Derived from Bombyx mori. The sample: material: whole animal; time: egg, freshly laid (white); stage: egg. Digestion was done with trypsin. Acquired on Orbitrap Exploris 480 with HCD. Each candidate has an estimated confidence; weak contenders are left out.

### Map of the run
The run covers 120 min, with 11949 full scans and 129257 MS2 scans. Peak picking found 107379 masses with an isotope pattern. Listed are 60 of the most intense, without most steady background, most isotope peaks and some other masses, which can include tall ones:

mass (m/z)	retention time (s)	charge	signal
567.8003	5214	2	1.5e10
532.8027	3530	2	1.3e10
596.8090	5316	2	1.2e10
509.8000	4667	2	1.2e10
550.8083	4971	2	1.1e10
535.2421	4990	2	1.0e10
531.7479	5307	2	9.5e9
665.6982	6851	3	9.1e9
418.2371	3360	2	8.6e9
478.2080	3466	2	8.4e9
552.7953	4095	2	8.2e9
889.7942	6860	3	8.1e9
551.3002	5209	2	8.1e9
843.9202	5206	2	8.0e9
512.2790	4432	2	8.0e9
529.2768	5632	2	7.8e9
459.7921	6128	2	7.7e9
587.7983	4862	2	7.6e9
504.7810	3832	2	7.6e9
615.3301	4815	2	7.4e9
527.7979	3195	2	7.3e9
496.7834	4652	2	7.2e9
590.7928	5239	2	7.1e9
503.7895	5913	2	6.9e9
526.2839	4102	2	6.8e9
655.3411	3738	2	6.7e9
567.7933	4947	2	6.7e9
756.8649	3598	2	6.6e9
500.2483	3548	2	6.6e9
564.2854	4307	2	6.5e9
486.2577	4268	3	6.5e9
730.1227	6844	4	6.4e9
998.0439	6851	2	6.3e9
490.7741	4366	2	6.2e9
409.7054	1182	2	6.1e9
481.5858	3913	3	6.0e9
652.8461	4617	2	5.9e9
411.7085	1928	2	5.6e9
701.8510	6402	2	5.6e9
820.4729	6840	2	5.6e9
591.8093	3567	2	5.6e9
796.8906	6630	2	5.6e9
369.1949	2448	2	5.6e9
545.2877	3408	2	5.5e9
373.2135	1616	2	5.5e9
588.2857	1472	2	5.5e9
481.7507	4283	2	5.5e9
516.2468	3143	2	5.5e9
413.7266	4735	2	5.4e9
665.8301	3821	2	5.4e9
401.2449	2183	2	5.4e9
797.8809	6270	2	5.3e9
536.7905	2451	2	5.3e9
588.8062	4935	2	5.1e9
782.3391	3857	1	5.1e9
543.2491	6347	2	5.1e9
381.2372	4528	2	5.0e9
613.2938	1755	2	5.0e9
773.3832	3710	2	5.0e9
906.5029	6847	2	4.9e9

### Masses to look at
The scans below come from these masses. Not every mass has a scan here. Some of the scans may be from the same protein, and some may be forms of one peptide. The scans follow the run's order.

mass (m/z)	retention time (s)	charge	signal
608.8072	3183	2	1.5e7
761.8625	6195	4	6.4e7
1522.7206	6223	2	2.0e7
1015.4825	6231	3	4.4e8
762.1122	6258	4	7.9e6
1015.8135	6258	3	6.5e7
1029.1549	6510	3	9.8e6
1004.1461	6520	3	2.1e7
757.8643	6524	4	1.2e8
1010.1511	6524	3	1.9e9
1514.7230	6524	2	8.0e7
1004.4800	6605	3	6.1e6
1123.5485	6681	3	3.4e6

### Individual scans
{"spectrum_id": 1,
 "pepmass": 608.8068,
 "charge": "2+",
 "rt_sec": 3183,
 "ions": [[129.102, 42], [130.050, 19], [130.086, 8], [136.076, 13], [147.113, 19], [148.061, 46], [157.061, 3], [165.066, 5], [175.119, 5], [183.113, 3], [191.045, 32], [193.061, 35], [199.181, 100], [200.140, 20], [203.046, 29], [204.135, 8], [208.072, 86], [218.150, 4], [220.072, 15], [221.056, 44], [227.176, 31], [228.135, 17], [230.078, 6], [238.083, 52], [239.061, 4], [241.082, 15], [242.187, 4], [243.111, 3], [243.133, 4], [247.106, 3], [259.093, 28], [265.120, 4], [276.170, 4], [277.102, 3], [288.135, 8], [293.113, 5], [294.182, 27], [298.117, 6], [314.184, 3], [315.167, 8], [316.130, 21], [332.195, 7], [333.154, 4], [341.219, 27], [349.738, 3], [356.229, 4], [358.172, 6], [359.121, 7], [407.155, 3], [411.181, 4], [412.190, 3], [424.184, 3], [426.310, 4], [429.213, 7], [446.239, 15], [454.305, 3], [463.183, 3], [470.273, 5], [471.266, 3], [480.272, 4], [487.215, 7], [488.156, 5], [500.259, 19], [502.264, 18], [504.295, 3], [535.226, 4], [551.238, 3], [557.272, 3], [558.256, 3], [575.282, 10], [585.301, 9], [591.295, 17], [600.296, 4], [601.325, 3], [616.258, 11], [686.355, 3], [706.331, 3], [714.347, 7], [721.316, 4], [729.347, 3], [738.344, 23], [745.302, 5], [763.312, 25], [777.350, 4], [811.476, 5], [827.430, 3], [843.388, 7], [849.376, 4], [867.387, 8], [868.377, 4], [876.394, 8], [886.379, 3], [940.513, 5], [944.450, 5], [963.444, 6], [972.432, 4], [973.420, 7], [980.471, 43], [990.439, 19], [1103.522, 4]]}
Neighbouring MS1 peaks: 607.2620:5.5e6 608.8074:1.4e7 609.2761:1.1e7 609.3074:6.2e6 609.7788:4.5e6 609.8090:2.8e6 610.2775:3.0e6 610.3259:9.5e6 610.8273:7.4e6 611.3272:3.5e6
Best match: LLNIKNDEEE
ID confidence: 99%
From: Vitellogenin (VG, Q27309)
Fragment ions:
y1-H2O	130.05
y1	148.06
a2	199.18
b2	227.18
y2-H2O	259.09
y2	277.10
b3	341.22
int. NIK	356.23
int. KND	358.17
int. NDE	359.12
a4	426.31
b4	454.31
int. NIKN	470.27
y8-NH3²⁺	487.22
p-NH3²⁺	600.30
y6-H2O	745.30
y6	763.31
b7	811.48
y7	876.39
b8	940.51
y8-H2O	972.43
y8-NH3	973.42
y8	990.44
y9	1103.52

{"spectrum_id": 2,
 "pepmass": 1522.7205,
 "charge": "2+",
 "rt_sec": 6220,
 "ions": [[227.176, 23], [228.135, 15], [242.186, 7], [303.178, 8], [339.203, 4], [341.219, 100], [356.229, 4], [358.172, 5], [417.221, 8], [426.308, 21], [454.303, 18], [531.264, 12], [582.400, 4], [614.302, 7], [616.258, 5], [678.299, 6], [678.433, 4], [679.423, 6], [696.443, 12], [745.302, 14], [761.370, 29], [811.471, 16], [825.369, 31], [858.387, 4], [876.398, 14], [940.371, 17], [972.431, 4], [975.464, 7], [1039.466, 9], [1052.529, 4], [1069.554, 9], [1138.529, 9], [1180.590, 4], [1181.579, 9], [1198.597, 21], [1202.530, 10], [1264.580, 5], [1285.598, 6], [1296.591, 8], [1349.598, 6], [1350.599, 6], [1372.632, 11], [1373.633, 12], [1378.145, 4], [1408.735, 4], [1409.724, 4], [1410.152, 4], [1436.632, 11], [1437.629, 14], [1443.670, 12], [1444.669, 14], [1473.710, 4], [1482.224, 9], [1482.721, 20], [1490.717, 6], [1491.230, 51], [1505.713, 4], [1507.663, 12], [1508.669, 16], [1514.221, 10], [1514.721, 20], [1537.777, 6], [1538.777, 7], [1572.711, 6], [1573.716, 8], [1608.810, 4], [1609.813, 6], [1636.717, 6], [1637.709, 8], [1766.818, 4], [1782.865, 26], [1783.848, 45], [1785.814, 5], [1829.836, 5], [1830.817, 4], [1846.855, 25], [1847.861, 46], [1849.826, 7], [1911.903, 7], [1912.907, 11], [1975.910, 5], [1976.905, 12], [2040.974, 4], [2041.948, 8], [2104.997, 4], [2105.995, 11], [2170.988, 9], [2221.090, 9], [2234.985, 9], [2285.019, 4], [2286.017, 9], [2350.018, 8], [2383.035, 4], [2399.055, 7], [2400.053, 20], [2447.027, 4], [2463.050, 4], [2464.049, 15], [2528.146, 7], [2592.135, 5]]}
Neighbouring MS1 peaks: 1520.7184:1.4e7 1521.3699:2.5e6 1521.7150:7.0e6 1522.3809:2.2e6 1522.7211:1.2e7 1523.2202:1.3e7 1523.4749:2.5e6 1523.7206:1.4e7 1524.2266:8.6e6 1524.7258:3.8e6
Against scan 1, the neutral mass is about 1827.83 Da heavier. Recurring here: that scan's b2, b3, b4 and b7.
Best match: LLNIKNDEEEPLEASFYVDFM(ox)NNQR
ID confidence: 99%
From: Vitellogenin (VG, Q27309)
Fragment ions:
b2	227.18
y2	303.18
b3	341.22
int. NIK	356.23
int. KND	358.17
y3	417.22
a4	426.31
b4	454.30
y4	531.26
b5	582.40
y5-CH4SO	614.30
y5	678.30
b6-H2O	678.43
b6	696.44
y6-CH4SO	761.37
b7	811.47
y6	825.37
y7-CH4SO	876.40
y8-CH4SO	975.46
y8	1039.47
b9-NH3	1052.53
b9	1069.55
y9-CH4SO	1138.53
b10-H2O	1180.59
b10-NH3	1181.58
b10	1198.60
y9	1202.53
y10-CH4SO	1285.60
y10	1349.60
y10 isotope	1350.60
y11-CH4SO	1372.63
y11-CH4SO isotope	1373.63
b12	1408.74
y11	1436.63
y11 isotope	1437.63
y12-CH4SO	1443.67
y12-CH4SO isotope	1444.67
p-CH4SO²⁺	1490.72
y12	1507.66
y12 isotope	1508.67
p-NH3²⁺	1514.22
p-NH3²⁺ isotope	1514.72
b13	1537.78
b13 isotope	1538.78
y13-CH4SO	1572.71
y13-CH4SO isotope	1573.72
b14	1608.81
b14 isotope	1609.81
y13	1636.72
y13 isotope	1637.71
y15-NH3	1829.84
y15	1846.86
y15 isotope	1847.86
y16-CH4SO	1911.90
y16-CH4SO isotope	1912.91
y20-CH4SO	2399.06
y20	2463.05

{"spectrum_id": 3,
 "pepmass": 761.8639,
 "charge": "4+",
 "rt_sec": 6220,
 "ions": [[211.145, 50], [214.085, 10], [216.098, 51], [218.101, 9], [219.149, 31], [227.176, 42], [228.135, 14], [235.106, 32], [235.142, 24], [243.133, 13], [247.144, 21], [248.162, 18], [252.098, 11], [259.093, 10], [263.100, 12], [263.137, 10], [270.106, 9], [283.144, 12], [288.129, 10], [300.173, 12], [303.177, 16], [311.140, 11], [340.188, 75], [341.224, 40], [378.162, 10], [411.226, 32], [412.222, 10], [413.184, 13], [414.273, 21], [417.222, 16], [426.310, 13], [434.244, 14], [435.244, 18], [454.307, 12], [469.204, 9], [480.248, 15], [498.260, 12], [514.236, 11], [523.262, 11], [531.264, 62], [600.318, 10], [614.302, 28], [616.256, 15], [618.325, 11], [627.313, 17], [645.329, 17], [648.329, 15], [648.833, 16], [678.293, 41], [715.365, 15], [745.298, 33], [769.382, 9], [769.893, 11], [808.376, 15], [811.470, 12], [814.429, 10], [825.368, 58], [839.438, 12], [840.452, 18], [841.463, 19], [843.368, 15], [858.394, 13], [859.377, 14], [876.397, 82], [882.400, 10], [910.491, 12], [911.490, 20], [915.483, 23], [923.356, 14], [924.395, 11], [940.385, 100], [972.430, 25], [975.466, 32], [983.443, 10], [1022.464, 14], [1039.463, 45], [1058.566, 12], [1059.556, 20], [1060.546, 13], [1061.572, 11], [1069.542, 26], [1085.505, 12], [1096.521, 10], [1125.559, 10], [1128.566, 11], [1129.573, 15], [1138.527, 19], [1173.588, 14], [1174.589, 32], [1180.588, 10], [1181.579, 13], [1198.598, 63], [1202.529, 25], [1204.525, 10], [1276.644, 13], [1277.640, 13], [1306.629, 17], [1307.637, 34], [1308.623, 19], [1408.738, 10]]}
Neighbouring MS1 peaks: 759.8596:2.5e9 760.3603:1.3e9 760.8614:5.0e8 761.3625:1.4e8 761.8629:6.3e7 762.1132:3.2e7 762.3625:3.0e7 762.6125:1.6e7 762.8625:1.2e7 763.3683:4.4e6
Same neutral mass as scan 2, at another charge and at about the same time. Recurring here: scan 2's b12, y2, y3, y4, y5, y6, y8 and y9.
Best match: LLNIKNDEEEPLEASFYVDFM(ox)NNQR
ID confidence: 99%
From: Vitellogenin (VG, Q27309)
Fragment ions:
b2	227.18
y2	303.18
int. EPL	340.19
b3	341.22
int. PLEA	411.23
y6²⁺	413.18
y3	417.22
a4	426.31
b4	454.31
int. PLEAS	498.26
y4-NH3	514.24
y4	531.26
y5-CH4SO	614.30
int. PLEASF	645.33
b11²⁺	648.33
b11²⁺ isotope	648.83
y5	678.29
b7	811.47
y6	825.37
y7-CH4SO	876.40
y7	940.39
y8-CH4SO	975.47
y8	1039.46
b9	1069.54
y9-CH4SO	1138.53
b10-H2O	1180.59
b10-NH3	1181.58
b10	1198.60
y9	1202.53
b11-H2O	1277.64
b12	1408.74
Another precursor seems to contribute: VFFDVTVDDAPLGK (2+, m/z 761.89): b2 247.14, y4 414.27, y7 715.37, y8 814.43, y9 915.48, y11 1129.57, y12 1276.64

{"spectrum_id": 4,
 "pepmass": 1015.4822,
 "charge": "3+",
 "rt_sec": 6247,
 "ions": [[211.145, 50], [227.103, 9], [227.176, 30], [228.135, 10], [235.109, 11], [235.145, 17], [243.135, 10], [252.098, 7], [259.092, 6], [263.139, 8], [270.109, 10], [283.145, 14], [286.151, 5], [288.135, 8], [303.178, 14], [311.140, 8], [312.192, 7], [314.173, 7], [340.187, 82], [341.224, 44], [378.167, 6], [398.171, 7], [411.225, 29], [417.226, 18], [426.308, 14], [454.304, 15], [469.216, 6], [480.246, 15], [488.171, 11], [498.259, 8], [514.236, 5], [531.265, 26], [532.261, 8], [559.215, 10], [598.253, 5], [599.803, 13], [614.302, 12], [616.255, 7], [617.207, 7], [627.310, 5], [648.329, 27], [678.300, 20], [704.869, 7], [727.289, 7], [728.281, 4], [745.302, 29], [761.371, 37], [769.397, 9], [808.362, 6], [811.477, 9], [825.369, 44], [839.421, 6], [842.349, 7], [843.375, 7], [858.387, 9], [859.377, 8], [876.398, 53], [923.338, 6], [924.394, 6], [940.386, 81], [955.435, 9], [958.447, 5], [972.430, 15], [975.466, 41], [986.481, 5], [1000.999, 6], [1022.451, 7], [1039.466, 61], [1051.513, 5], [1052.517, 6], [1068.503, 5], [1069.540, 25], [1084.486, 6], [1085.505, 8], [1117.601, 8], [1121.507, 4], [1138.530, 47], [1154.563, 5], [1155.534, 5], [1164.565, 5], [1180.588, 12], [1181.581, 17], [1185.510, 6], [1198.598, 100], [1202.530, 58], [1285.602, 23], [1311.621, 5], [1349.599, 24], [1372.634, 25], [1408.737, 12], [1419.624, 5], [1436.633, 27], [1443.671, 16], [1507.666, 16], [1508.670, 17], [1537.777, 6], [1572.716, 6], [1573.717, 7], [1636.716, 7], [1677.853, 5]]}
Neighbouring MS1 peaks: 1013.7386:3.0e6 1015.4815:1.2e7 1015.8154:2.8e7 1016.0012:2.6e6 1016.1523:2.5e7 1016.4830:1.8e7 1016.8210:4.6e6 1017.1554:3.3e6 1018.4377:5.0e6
The same neutral mass as scan 2, in a different charge state and at about the same time. Recurring here: that scan's y5, y6, y8, y9, y10, y11, y12 and y13.
Best match: LLNIKNDEEEPLEASFYVDFM(ox)NNQR
ID confidence: 99%
From: Vitellogenin (VG, Q27309)
Fragment ions:
int. PL	211.15
int. EP	227.10
b2	227.18
int. LN	228.14
int. SF	235.11
int. YV-CO	235.15
int. LE	243.14
int. EE	259.09
int. YV	263.14
int. FY-CO	283.15
y2-NH3	286.15
y2	303.18
int. FY	311.14
int. LEA	314.17
int. EPL	340.19
int. YVD	378.17
int. SFY	398.17
int. PLEA	411.23
y3	417.23
a4	426.31
b4	454.30
int. PLEAS	498.26
y4-NH3	514.24
y4	531.27
b10²⁺	599.80
y5-CH4SO	614.30
b11²⁺	648.33
y5	678.30
b12²⁺	704.87
y6-CH4SO	761.37
b13²⁺	769.40
b7	811.48
y6	825.37
b15-H2O²⁺	839.42
y7-CH4SO	876.40
y8-CH4SO	975.47
y8	1039.47
y9-CH4SO	1138.53
b10-H2O	1180.59
b10-NH3	1181.58
y9-NH3	1185.51
b10	1198.60
y9	1202.53
y10-CH4SO	1285.60
y10	1349.60
y11-CH4SO	1372.63
b12	1408.74
y11	1436.63
y12-CH4SO	1443.67
y12	1507.67
y12 isotope	1508.67
b13	1537.78
y13-CH4SO	1572.72
y13-CH4SO isotope	1573.72
y13	1636.72

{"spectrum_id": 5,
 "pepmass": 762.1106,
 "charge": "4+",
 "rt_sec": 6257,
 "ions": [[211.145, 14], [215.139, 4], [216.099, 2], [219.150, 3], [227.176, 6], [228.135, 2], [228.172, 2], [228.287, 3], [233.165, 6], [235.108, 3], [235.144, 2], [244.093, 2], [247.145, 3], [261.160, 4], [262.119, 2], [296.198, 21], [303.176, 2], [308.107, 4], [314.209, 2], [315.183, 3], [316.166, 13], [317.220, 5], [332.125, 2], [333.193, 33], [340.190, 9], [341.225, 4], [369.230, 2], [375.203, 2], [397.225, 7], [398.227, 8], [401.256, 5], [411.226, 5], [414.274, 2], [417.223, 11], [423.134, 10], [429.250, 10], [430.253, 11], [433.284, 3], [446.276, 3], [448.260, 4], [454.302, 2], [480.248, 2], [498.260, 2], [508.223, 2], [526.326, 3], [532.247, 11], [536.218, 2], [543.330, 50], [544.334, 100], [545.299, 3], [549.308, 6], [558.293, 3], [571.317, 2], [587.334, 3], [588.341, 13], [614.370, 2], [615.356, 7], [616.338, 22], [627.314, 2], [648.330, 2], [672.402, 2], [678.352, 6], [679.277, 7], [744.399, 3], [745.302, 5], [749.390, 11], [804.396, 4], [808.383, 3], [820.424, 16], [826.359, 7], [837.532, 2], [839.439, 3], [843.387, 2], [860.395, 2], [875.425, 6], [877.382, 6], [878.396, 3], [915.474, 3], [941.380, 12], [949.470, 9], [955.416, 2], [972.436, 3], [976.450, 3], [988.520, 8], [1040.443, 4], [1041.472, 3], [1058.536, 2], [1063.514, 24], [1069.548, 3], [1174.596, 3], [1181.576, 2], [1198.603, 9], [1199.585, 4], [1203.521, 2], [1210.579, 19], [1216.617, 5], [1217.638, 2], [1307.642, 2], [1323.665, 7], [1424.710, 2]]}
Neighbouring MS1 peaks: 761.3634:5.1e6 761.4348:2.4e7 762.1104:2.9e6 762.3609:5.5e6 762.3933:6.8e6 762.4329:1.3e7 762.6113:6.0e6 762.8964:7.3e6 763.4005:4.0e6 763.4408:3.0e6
Relative to scan 3, this peptide measures about 0.99 Da heavier. Recurring here: scan 3's b2, b3, b4, b9, b10, b11²⁺, y2 and y3. Moved by the same mass: that scan's y4 to 532.25, y5 to 679.28, y6 to 826.36, y7 to 941.38, y8 to 1040.44.
Best match: LLNIKNDEEEPLEASFYVDFM(ox)N(deam)NQR
ID confidence: 85%
Lower-ranked matches: anything else, 15%
From: Vitellogenin (VG, Q27309)
Fragment ions:
b2	227.18
y2	303.18
b3	341.23
b7-H2O²⁺	397.23
y3	417.22
b4	454.30
y4	532.25
b11²⁺	648.33
y5	679.28
y6	826.36
y7-CH4SO	877.38
y7	941.38
y8-CH4SO	976.45
y8	1040.44
b9	1069.55
b10-NH3	1181.58
b10	1198.60
y9	1203.52

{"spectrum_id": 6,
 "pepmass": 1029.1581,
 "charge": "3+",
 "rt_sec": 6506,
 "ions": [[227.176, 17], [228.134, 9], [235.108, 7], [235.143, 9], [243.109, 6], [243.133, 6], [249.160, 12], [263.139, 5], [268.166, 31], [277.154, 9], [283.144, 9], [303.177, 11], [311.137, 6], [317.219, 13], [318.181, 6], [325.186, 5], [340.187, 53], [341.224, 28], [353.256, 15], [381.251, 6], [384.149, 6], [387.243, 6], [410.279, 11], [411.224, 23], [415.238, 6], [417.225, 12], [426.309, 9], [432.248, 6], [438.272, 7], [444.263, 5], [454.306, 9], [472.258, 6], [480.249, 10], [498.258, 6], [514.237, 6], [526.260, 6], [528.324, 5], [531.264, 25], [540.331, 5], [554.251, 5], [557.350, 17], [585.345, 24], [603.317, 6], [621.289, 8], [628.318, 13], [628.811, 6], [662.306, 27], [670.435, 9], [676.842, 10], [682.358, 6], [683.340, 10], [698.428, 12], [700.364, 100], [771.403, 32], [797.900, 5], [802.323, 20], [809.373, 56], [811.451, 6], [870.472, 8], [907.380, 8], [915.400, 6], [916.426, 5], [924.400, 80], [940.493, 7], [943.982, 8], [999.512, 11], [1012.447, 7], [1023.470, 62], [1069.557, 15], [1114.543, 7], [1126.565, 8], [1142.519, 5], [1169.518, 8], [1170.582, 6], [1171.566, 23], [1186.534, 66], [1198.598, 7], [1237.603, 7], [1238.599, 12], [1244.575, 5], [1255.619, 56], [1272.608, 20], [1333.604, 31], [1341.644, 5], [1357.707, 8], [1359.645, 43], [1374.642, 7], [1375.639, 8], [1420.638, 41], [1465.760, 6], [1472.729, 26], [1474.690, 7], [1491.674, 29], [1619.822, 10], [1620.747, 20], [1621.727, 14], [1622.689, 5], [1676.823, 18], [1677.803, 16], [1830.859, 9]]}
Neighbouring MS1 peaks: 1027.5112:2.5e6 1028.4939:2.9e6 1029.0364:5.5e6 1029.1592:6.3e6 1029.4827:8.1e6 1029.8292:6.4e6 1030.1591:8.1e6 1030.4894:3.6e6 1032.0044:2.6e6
Best match: LLNIK(cam)NDEEEPLEASFYVDFMNNQR
ID confidence: 40%
Lower-ranked matches: LLNIKNDEEE(cam)PLEASFYVDFMNNQR, 25%; anything else, 35%
The peaks do not settle the modification site.
From: Vitellogenin (VG, Q27309), if the peptide is right
Fragment ions (top candidate):
b2	227.18
int. LN	228.13
int. SF	235.11
int. YV-CO	235.14
int. NQ	243.11
int. LE	243.13
int. YV	263.14
y2	303.18
int. EPL	340.19
b3	341.22
int. PLEA	411.22
y3	417.23
a4	426.31
b4	454.31
int. PLEAS	498.26
y4-NH3	514.24
y4	531.26
b10²⁺	628.32
y5	662.31
b11²⁺	676.84
b13²⁺	797.90
y6	809.37
y7-NH3	907.38
y7	924.40
y8	1023.47
b9	1126.57
y9-NH3	1169.52
y9	1186.53
b10-H2O	1237.60
b10-NH3	1238.60
b10	1255.62
y10	1333.60
y11	1420.64
b12	1465.76
y12	1491.67
y15	1830.86

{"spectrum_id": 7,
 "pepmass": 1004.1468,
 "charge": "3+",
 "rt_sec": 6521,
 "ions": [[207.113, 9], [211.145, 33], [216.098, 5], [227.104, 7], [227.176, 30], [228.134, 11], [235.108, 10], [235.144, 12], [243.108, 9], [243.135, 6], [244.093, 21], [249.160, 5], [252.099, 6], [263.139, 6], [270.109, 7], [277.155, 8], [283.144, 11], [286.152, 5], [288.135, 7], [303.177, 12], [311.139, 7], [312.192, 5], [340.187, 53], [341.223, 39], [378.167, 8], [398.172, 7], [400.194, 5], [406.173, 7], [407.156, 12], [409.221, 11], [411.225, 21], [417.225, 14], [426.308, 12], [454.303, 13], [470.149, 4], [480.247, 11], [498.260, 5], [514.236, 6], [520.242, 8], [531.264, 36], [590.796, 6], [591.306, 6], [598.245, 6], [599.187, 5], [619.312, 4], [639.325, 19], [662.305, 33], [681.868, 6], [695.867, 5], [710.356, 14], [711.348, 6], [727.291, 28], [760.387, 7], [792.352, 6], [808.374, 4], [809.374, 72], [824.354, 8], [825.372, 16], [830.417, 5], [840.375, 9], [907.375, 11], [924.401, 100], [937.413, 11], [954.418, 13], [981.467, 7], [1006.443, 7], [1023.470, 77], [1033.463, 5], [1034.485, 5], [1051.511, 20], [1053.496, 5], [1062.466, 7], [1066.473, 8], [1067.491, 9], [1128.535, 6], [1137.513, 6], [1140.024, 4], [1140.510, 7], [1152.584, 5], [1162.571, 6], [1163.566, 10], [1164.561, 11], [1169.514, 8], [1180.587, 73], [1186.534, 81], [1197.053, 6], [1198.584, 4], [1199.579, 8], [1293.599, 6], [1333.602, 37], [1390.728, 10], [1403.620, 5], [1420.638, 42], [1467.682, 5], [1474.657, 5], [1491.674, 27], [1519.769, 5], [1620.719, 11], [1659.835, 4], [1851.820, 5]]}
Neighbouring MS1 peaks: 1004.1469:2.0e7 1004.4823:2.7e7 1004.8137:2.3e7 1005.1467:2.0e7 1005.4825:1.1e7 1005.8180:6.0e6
Best match: LLNIKND(-h2o)EEEPLEASFYVDFMNNQR
ID confidence: 35%
Lower-ranked matches: LLNIKNDE(-h2o)EEPLEASFYVDFMNNQR, 15%; LLNIKNDEE(-h2o)EPLEASFYVDFMNNQR, 15%; LLNIKNDEEE(-h2o)PLEASFYVDFMNNQR, 15%
The peaks do not settle the modification site.
From: Vitellogenin (VG, Q27309)
Fragment ions (top candidate):
int. SF-CO	207.11
int. PL	211.15
int. EP	227.10
b2	227.18
int. LN	228.13
int. SF	235.11
int. YV-CO	235.14
int. NQ	243.11
int. LE	243.14
int. YV	263.14
int. FY-CO	283.14
y2-NH3	286.15
y2	303.18
int. FY	311.14
int. EPL	340.19
b3	341.22
int. YVD	378.17
int. SFY	398.17
y3-NH3	400.19
int. PLEA	411.23
y3	417.23
a4	426.31
b4	454.30
int. ND(-h2o)EE	470.15
int. PLEAS	498.26
y4-NH3	514.24
y4	531.26
b10²⁺	590.80
b11²⁺	639.33
y5	662.31
b12²⁺	695.87
b13²⁺	760.39
y6-NH3	792.35
y6	809.37
b15-H2O²⁺	830.42
y7-NH3	907.38
y7	924.40
y8-NH3	1006.44
y8	1023.47
a10	1152.58
b10-H2O	1162.57
b10-NH3	1163.57
b10-NH3 isotope	1164.56
y9-NH3	1169.51
b10	1180.59
y9	1186.53
y10	1333.60
b12	1390.73
y11-NH3	1403.62
y11	1420.64
y12-NH3	1474.66
y12	1491.67
b13	1519.77
y13	1620.72
b15-H2O	1659.84

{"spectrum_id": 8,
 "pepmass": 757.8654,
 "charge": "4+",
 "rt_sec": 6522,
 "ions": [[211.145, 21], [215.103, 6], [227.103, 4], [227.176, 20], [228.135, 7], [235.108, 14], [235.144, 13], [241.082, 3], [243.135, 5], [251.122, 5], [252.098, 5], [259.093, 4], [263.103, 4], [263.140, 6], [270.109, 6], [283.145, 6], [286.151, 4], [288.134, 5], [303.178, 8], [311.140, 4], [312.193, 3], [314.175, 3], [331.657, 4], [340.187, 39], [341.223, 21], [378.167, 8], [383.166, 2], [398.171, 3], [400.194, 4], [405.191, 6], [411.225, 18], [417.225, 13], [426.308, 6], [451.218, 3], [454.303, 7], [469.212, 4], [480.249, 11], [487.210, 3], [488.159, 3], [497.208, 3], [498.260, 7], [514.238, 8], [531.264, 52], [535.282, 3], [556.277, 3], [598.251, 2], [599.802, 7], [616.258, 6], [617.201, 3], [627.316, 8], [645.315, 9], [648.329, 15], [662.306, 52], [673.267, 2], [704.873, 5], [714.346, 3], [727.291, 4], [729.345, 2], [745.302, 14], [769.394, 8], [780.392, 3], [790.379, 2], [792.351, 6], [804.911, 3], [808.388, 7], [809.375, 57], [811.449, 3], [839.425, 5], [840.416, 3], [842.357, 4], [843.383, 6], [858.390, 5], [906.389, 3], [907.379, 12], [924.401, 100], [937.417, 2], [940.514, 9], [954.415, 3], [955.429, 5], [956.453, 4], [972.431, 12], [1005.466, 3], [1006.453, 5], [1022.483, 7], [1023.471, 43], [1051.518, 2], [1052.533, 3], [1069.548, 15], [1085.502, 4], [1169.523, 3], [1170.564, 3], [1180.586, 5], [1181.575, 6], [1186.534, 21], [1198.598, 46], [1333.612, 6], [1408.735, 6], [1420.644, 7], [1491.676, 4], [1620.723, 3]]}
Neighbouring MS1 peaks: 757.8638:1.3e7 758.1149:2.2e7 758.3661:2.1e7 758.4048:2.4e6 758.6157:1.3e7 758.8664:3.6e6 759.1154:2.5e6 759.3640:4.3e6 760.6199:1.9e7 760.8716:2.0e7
Compared with scan 4, the neutral mass is about 15.99 Da lighter. Shared peaks include that scan's b10²⁺, b11²⁺, b12, b12²⁺, b13²⁺, y2, y3 and y4. Shifted by that mass: that scan's y5 to 662.31, y6 to 809.38, y8 to 1023.47, y9 to 1186.53, y10 to 1333.61.
Best match: LLNIKNDEEEPLEASFYVDFMNNQR
ID confidence: 99%
From: Vitellogenin (VG, Q27309)
Fragment ions:
int. PL	211.15
int. VD	215.10
int. EP	227.10
b2	227.18
int. LN	228.14
int. SF	235.11
int. YV-CO	235.14
int. EE-H2O	241.08
int. LE	243.14
int. EE	259.09
int. DF	263.10
int. YV	263.14
int. FY-CO	283.15
y2-NH3	286.15
y2	303.18
int. FY	311.14
y5²⁺	331.66
int. EPL	340.19
b3	341.22
int. YVD	378.17
int. SFY	398.17
y3-NH3	400.19
y6²⁺	405.19
int. PLEA	411.23
y3	417.23
a4	426.31
b4	454.30
int. ASFY	469.21
int. PLEAS	498.26
y4-NH3	514.24
y4	531.26
b9²⁺	535.28
b10²⁺	599.80
b11²⁺	648.33
y5	662.31
b12²⁺	704.87
b13²⁺	769.39
y6-NH3	792.35
b14²⁺	804.91
y6	809.38
b15-H2O²⁺	839.43
y7-H2O	906.39
y7-NH3	907.38
y7	924.40
b8	940.51
y8-H2O	1005.47
y8-NH3	1006.45
y8	1023.47
b9-NH3	1052.53
b9	1069.55
b10-H2O	1180.59
b10-NH3	1181.58
y9	1186.53
b10	1198.60
y10	1333.61
b12	1408.74
y11	1420.64
y12	1491.68
y13	1620.72

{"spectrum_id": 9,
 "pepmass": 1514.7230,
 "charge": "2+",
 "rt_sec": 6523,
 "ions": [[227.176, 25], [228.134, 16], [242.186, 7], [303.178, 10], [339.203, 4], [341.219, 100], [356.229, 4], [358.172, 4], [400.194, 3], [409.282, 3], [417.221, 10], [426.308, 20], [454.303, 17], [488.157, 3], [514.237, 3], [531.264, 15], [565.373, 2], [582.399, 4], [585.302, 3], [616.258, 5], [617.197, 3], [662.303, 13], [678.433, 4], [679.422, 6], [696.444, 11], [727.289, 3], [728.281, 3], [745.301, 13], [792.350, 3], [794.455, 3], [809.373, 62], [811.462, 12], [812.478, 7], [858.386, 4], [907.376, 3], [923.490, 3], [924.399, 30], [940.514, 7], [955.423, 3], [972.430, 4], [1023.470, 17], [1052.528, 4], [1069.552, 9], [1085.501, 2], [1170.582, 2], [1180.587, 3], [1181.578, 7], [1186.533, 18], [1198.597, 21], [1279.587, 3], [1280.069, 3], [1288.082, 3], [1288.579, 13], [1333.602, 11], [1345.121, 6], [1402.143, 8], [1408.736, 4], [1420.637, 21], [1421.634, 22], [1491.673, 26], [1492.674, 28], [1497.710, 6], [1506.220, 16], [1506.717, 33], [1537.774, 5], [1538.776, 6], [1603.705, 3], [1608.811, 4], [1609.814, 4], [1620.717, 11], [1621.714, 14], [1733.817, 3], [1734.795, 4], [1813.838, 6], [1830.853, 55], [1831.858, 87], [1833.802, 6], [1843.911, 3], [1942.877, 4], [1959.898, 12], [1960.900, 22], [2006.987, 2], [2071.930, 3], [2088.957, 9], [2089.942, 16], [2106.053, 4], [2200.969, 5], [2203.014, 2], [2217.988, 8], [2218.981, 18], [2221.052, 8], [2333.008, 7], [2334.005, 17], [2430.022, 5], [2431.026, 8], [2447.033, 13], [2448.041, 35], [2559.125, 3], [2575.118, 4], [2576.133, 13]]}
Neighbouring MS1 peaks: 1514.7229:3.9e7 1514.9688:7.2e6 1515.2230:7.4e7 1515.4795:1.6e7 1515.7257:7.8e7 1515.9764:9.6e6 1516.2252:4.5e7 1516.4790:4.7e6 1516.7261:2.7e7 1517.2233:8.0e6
Same neutral mass as scan 8, in a different charge state and at about the same time. Shared peaks include scan 8's y6, y7, y8, y9, y10, y11, y12 and y13.
Best match: LLNIKNDEEEPLEASFYVDFMNNQR
ID confidence: 99%
From: Vitellogenin (VG, Q27309)
Fragment ions:
b2	227.18
int. LN	228.13
int. IK	242.19
y2	303.18
b3	341.22
int. NIK	356.23
int. KND	358.17
y3-NH3	400.19
y3	417.22
a4	426.31
b4	454.30
y4-NH3	514.24
y4	531.26
b5-NH3	565.37
b5	582.40
y5	662.30
b6-H2O	678.43
b6-NH3	679.42
b6	696.44
y6-NH3	792.35
y6	809.37
b7	811.46
y7-NH3	907.38
b8-NH3	923.49
y7	924.40
b8	940.51
y8	1023.47
b9-NH3	1052.53
b9	1069.55
b10-H2O	1180.59
b10-NH3	1181.58
y9	1186.53
b10	1198.60
y21²⁺	1288.08
y10	1333.60
b12	1408.74
y11	1420.64
y11 isotope	1421.63
y12	1491.67
y12 isotope	1492.67
p-NH3²⁺	1506.22
p-NH3²⁺ isotope	1506.72
b13	1537.77
b13 isotope	1538.78
y13-NH3	1603.71
b14	1608.81
b14 isotope	1609.81
y13	1620.72
y13 isotope	1621.71
y14	1733.82
y15-NH3	1813.84
y15	1830.85
y15 isotope	1831.86
y16-NH3	1942.88
y16	1959.90
y16 isotope	1960.90
y17-NH3	2071.93
y17	2088.96
y18-NH3	2200.97
y18	2217.99
y18 isotope	2218.98
y19	2333.01
y19 isotope	2334.01
y20-NH3	2430.02
y20-NH3 isotope	2431.03
y20	2447.03
y20 isotope	2448.04
y21	2575.12

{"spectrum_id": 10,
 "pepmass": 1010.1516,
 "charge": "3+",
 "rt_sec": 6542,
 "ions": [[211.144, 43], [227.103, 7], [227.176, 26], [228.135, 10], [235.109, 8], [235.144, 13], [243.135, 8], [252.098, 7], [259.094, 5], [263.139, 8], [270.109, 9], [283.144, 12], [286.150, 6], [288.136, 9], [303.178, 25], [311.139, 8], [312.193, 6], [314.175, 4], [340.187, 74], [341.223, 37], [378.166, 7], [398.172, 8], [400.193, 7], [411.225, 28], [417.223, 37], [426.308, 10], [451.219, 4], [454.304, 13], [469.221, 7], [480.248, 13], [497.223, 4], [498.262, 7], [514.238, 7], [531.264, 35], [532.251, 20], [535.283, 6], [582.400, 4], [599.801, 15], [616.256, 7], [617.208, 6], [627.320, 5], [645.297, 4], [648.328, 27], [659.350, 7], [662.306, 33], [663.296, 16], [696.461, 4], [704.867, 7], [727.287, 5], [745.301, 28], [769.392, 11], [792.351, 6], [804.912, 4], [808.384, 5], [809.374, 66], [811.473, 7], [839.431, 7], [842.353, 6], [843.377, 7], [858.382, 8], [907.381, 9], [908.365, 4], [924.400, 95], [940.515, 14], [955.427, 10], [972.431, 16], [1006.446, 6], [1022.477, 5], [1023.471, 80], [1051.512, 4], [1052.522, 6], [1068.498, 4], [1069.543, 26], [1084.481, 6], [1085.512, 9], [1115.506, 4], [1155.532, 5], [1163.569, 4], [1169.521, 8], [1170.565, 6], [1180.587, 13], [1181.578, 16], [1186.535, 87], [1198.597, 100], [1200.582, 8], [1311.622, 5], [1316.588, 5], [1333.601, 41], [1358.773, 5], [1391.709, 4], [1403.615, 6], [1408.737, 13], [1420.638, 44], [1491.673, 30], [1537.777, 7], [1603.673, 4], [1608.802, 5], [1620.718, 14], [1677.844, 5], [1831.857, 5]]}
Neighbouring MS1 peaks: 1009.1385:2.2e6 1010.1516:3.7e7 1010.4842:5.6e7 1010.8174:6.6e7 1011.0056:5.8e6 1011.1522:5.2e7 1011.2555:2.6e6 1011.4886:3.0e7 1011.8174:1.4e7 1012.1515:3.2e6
Same neutral mass as scan 8, at another charge and at about the same time. Shared peaks include scan 8's y6, y7, y8, y9, y10, y11, y12 and y13.
Best match: LLNIKNDEEEPLEASFYVDFMNNQR
ID confidence: 99%
From: Vitellogenin (VG, Q27309)
Fragment ions:
int. PL	211.14
int. EP	227.10
b2	227.18
int. LN	228.14
int. SF	235.11
int. YV-CO	235.14
int. LE	243.14
int. EE	259.09
int. YV	263.14
int. FY-CO	283.14
y2-NH3	286.15
y2	303.18
int. FY	311.14
int. LEA	314.18
int. EPL	340.19
b3	341.22
int. YVD	378.17
int. SFY	398.17
y3-NH3	400.19
int. PLEA	411.23
y3	417.22
a4	426.31
b4	454.30
y4-NH3	514.24
y4	531.26
b9²⁺	535.28
b5	582.40
b10²⁺	599.80
b11²⁺	648.33
y5	662.31
b12²⁺	704.87
b13²⁺	769.39
y6-NH3	792.35
b14²⁺	804.91
y6	809.37
b7	811.47
y7-NH3	907.38
y7	924.40
b8	940.52
y8-NH3	1006.45
y8	1023.47
b9-NH3	1052.52
b10-H2O	1180.59
b10-NH3	1181.58
y9	1186.54
b10	1198.60
y10-NH3	1316.59
y10	1333.60
b12-NH3	1391.71
y11-NH3	1403.62
b12	1408.74
y11	1420.64
y12	1491.67
b13	1537.78
b14	1608.80
y13	1620.72
b15-H2O	1677.84

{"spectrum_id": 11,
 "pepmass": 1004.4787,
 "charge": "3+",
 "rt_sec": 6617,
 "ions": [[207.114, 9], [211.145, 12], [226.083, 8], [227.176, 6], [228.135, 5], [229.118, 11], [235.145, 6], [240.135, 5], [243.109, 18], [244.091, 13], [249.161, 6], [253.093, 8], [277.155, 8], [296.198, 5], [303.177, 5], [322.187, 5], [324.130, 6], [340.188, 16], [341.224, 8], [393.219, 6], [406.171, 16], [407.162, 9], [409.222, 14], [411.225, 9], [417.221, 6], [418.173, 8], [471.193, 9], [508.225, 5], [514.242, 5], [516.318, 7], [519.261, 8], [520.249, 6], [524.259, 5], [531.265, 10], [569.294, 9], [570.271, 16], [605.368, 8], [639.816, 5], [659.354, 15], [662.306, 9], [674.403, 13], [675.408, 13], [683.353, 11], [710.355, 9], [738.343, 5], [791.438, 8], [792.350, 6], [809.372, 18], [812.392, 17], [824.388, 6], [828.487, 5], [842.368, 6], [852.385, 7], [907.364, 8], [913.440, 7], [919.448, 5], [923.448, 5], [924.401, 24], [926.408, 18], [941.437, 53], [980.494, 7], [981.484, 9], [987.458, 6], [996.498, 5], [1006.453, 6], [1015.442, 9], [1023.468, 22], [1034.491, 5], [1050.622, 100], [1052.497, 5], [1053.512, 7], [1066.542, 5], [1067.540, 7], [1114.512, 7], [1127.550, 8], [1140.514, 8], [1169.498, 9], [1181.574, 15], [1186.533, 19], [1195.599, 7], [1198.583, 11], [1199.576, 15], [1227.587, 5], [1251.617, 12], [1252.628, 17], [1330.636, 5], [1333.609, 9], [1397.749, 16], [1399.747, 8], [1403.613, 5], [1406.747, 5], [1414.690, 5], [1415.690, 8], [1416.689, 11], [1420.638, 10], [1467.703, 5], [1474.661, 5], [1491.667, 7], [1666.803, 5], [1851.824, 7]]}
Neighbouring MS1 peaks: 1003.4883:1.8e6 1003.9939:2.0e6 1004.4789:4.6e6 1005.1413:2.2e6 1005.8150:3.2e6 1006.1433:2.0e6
Compared with scan 9, the neutral mass is about 17.02 Da lighter. The peaks in common include scan 9's y5, y6, y7, y8, y9, y10, y11 and y12. Shifted by that mass: scan 9's b10 to 1181.57.
Best match: LLNIKN(-nh3)DEEEPLEASFYVDFMNNQR
ID confidence: 55%
Lower-ranked matches: LLN(-nh3)IKNDEEEPLEASFYVDFMNNQR, 10%; anything else, 35%
The peaks do not settle the modification site.
From: Vitellogenin (VG, Q27309), if the peptide is right
Fragment ions (top candidate):
b2	227.18
y2	303.18
int. EPL	340.19
b3	341.22
int. PLEA	411.23
y3	417.22
y4-NH3	514.24
y4	531.27
b11²⁺	639.82
y5	662.31
y6-NH3	792.35
y6	809.37
y7-NH3	907.36
b16²⁺	913.44
y7	924.40
y8-NH3	1006.45
y8	1023.47
y9-NH3	1169.50
b10	1181.57
y9	1186.53
y10	1333.61
y11-NH3	1403.61
y11	1420.64
y12-NH3	1474.66
y12	1491.67

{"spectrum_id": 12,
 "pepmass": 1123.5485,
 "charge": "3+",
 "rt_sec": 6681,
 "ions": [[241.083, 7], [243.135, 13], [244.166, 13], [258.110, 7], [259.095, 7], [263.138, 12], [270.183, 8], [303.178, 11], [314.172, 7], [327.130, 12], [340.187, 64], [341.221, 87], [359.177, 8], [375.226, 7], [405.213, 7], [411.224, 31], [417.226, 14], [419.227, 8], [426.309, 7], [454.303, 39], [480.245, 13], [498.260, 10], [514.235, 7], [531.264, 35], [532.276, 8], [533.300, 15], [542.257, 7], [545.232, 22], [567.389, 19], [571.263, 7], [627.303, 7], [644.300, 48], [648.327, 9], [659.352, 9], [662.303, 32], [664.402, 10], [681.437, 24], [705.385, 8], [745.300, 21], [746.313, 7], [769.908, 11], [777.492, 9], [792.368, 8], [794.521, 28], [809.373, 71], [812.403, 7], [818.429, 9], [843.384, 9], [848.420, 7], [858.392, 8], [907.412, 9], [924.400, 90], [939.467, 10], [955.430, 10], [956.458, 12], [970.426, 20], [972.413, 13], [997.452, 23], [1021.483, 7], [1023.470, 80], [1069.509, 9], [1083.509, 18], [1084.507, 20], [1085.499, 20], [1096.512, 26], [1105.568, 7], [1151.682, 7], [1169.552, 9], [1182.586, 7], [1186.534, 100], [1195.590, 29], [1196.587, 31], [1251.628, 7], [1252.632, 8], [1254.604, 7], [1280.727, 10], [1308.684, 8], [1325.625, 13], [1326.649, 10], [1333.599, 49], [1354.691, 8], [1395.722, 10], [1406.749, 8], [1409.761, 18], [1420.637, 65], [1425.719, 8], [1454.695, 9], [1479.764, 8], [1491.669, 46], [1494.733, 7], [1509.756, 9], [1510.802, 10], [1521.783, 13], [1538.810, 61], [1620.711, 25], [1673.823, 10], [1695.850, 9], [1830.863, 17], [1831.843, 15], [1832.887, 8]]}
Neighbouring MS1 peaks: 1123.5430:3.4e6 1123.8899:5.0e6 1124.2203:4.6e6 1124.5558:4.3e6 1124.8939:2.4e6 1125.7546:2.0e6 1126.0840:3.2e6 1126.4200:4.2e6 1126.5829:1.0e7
Compared with scan 10, this peptide measures about 340.19 Da heavier. Shared peaks include that scan's y6, y7, y8, y9, y10, y11, y12 and y13. Moved by the same mass, divided by the ion's charge: scan 10's b7 to 1151.68 (b10 here), b8 to 1280.73 (b11 here), b9²⁺ to 705.39 (b12²⁺ here), b10 to 1538.81 (b13 here), b10²⁺ to 769.91 (b13²⁺ here).
Best match: IAK(fo)LLNIKNDEEEPLEASFYVDFMNNQR
ID confidence: 80%
Lower-ranked matches: (fo)-IAKLLNIKNDEEEPLEASFYVDFMNNQR, 5%
The peaks do not settle the modification site.
From: Vitellogenin (VG, Q27309)
Fragment ions (top candidate):
int. EE-H2O	241.08
int. LE	243.14
int. EE	259.10
int. YV	263.14
int. K(fo)L	270.18
y2	303.18
int. LEA	314.17
int. EPL	340.19
b3	341.22
int. PLEA	411.22
y3	417.23
a4	426.31
b4	454.30
int. PLEAS	498.26
y4-NH3	514.24
y4	531.26
b5	567.39
y5	662.30
b6-NH3	664.40
b6	681.44
b12²⁺	705.39
b13²⁺	769.91
b7-NH3	777.49
b7	794.52
y6	809.37
b14²⁺	818.43
y14-H2O²⁺	858.39
y15-NH3²⁺	907.41
y7	924.40
y8	1023.47
b10	1151.68
y9	1186.53
b11	1280.73
y10	1333.60
b12	1409.76
y11	1420.64
y12	1491.67
b13-NH3	1521.78
b13	1538.81
y13	1620.71
y15	1830.86

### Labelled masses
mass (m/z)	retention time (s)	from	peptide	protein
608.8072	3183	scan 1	LLNIKNDEEE	VG
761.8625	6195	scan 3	LLNIKNDEEEPLEASFYVDFM(ox)NNQR	VG
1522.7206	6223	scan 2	LLNIKNDEEEPLEASFYVDFM(ox)NNQR	VG
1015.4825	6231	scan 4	LLNIKNDEEEPLEASFYVDFM(ox)NNQR	VG
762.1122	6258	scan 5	LLNIKNDEEEPLEASFYVDFM(ox)N(deam)NQR	VG
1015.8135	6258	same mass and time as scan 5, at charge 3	LLNIKNDEEEPLEASFYVDFM(ox)N(deam)NQR	VG
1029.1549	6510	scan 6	LLNIK(cam)NDEEEPLEASFYVDFMNNQR (only a guess)	VG, if the peptide is right
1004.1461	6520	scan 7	LLNIKND(-h2o)EEEPLEASFYVDFMNNQR (site uncertain)	VG
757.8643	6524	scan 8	LLNIKNDEEEPLEASFYVDFMNNQR	VG
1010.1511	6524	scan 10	LLNIKNDEEEPLEASFYVDFMNNQR	VG
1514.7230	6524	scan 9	LLNIKNDEEEPLEASFYVDFMNNQR	VG
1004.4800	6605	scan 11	LLNIKN(-nh3)DEEEPLEASFYVDFMNNQR (uncertain)	VG, if the peptide is right
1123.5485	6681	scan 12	IAK(fo)LLNIKNDEEEPLEASFYVDFMNNQR (site uncertain)	VG

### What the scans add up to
- Scans 1, 2, 3, 4, 5, 7, 8, 9, 10 and 12: 3 peptides of Vitellogenin (VG, Q27309). These scans cover residues 864-891 of its 1782 residues. Scans 6 and 11 may belong here too.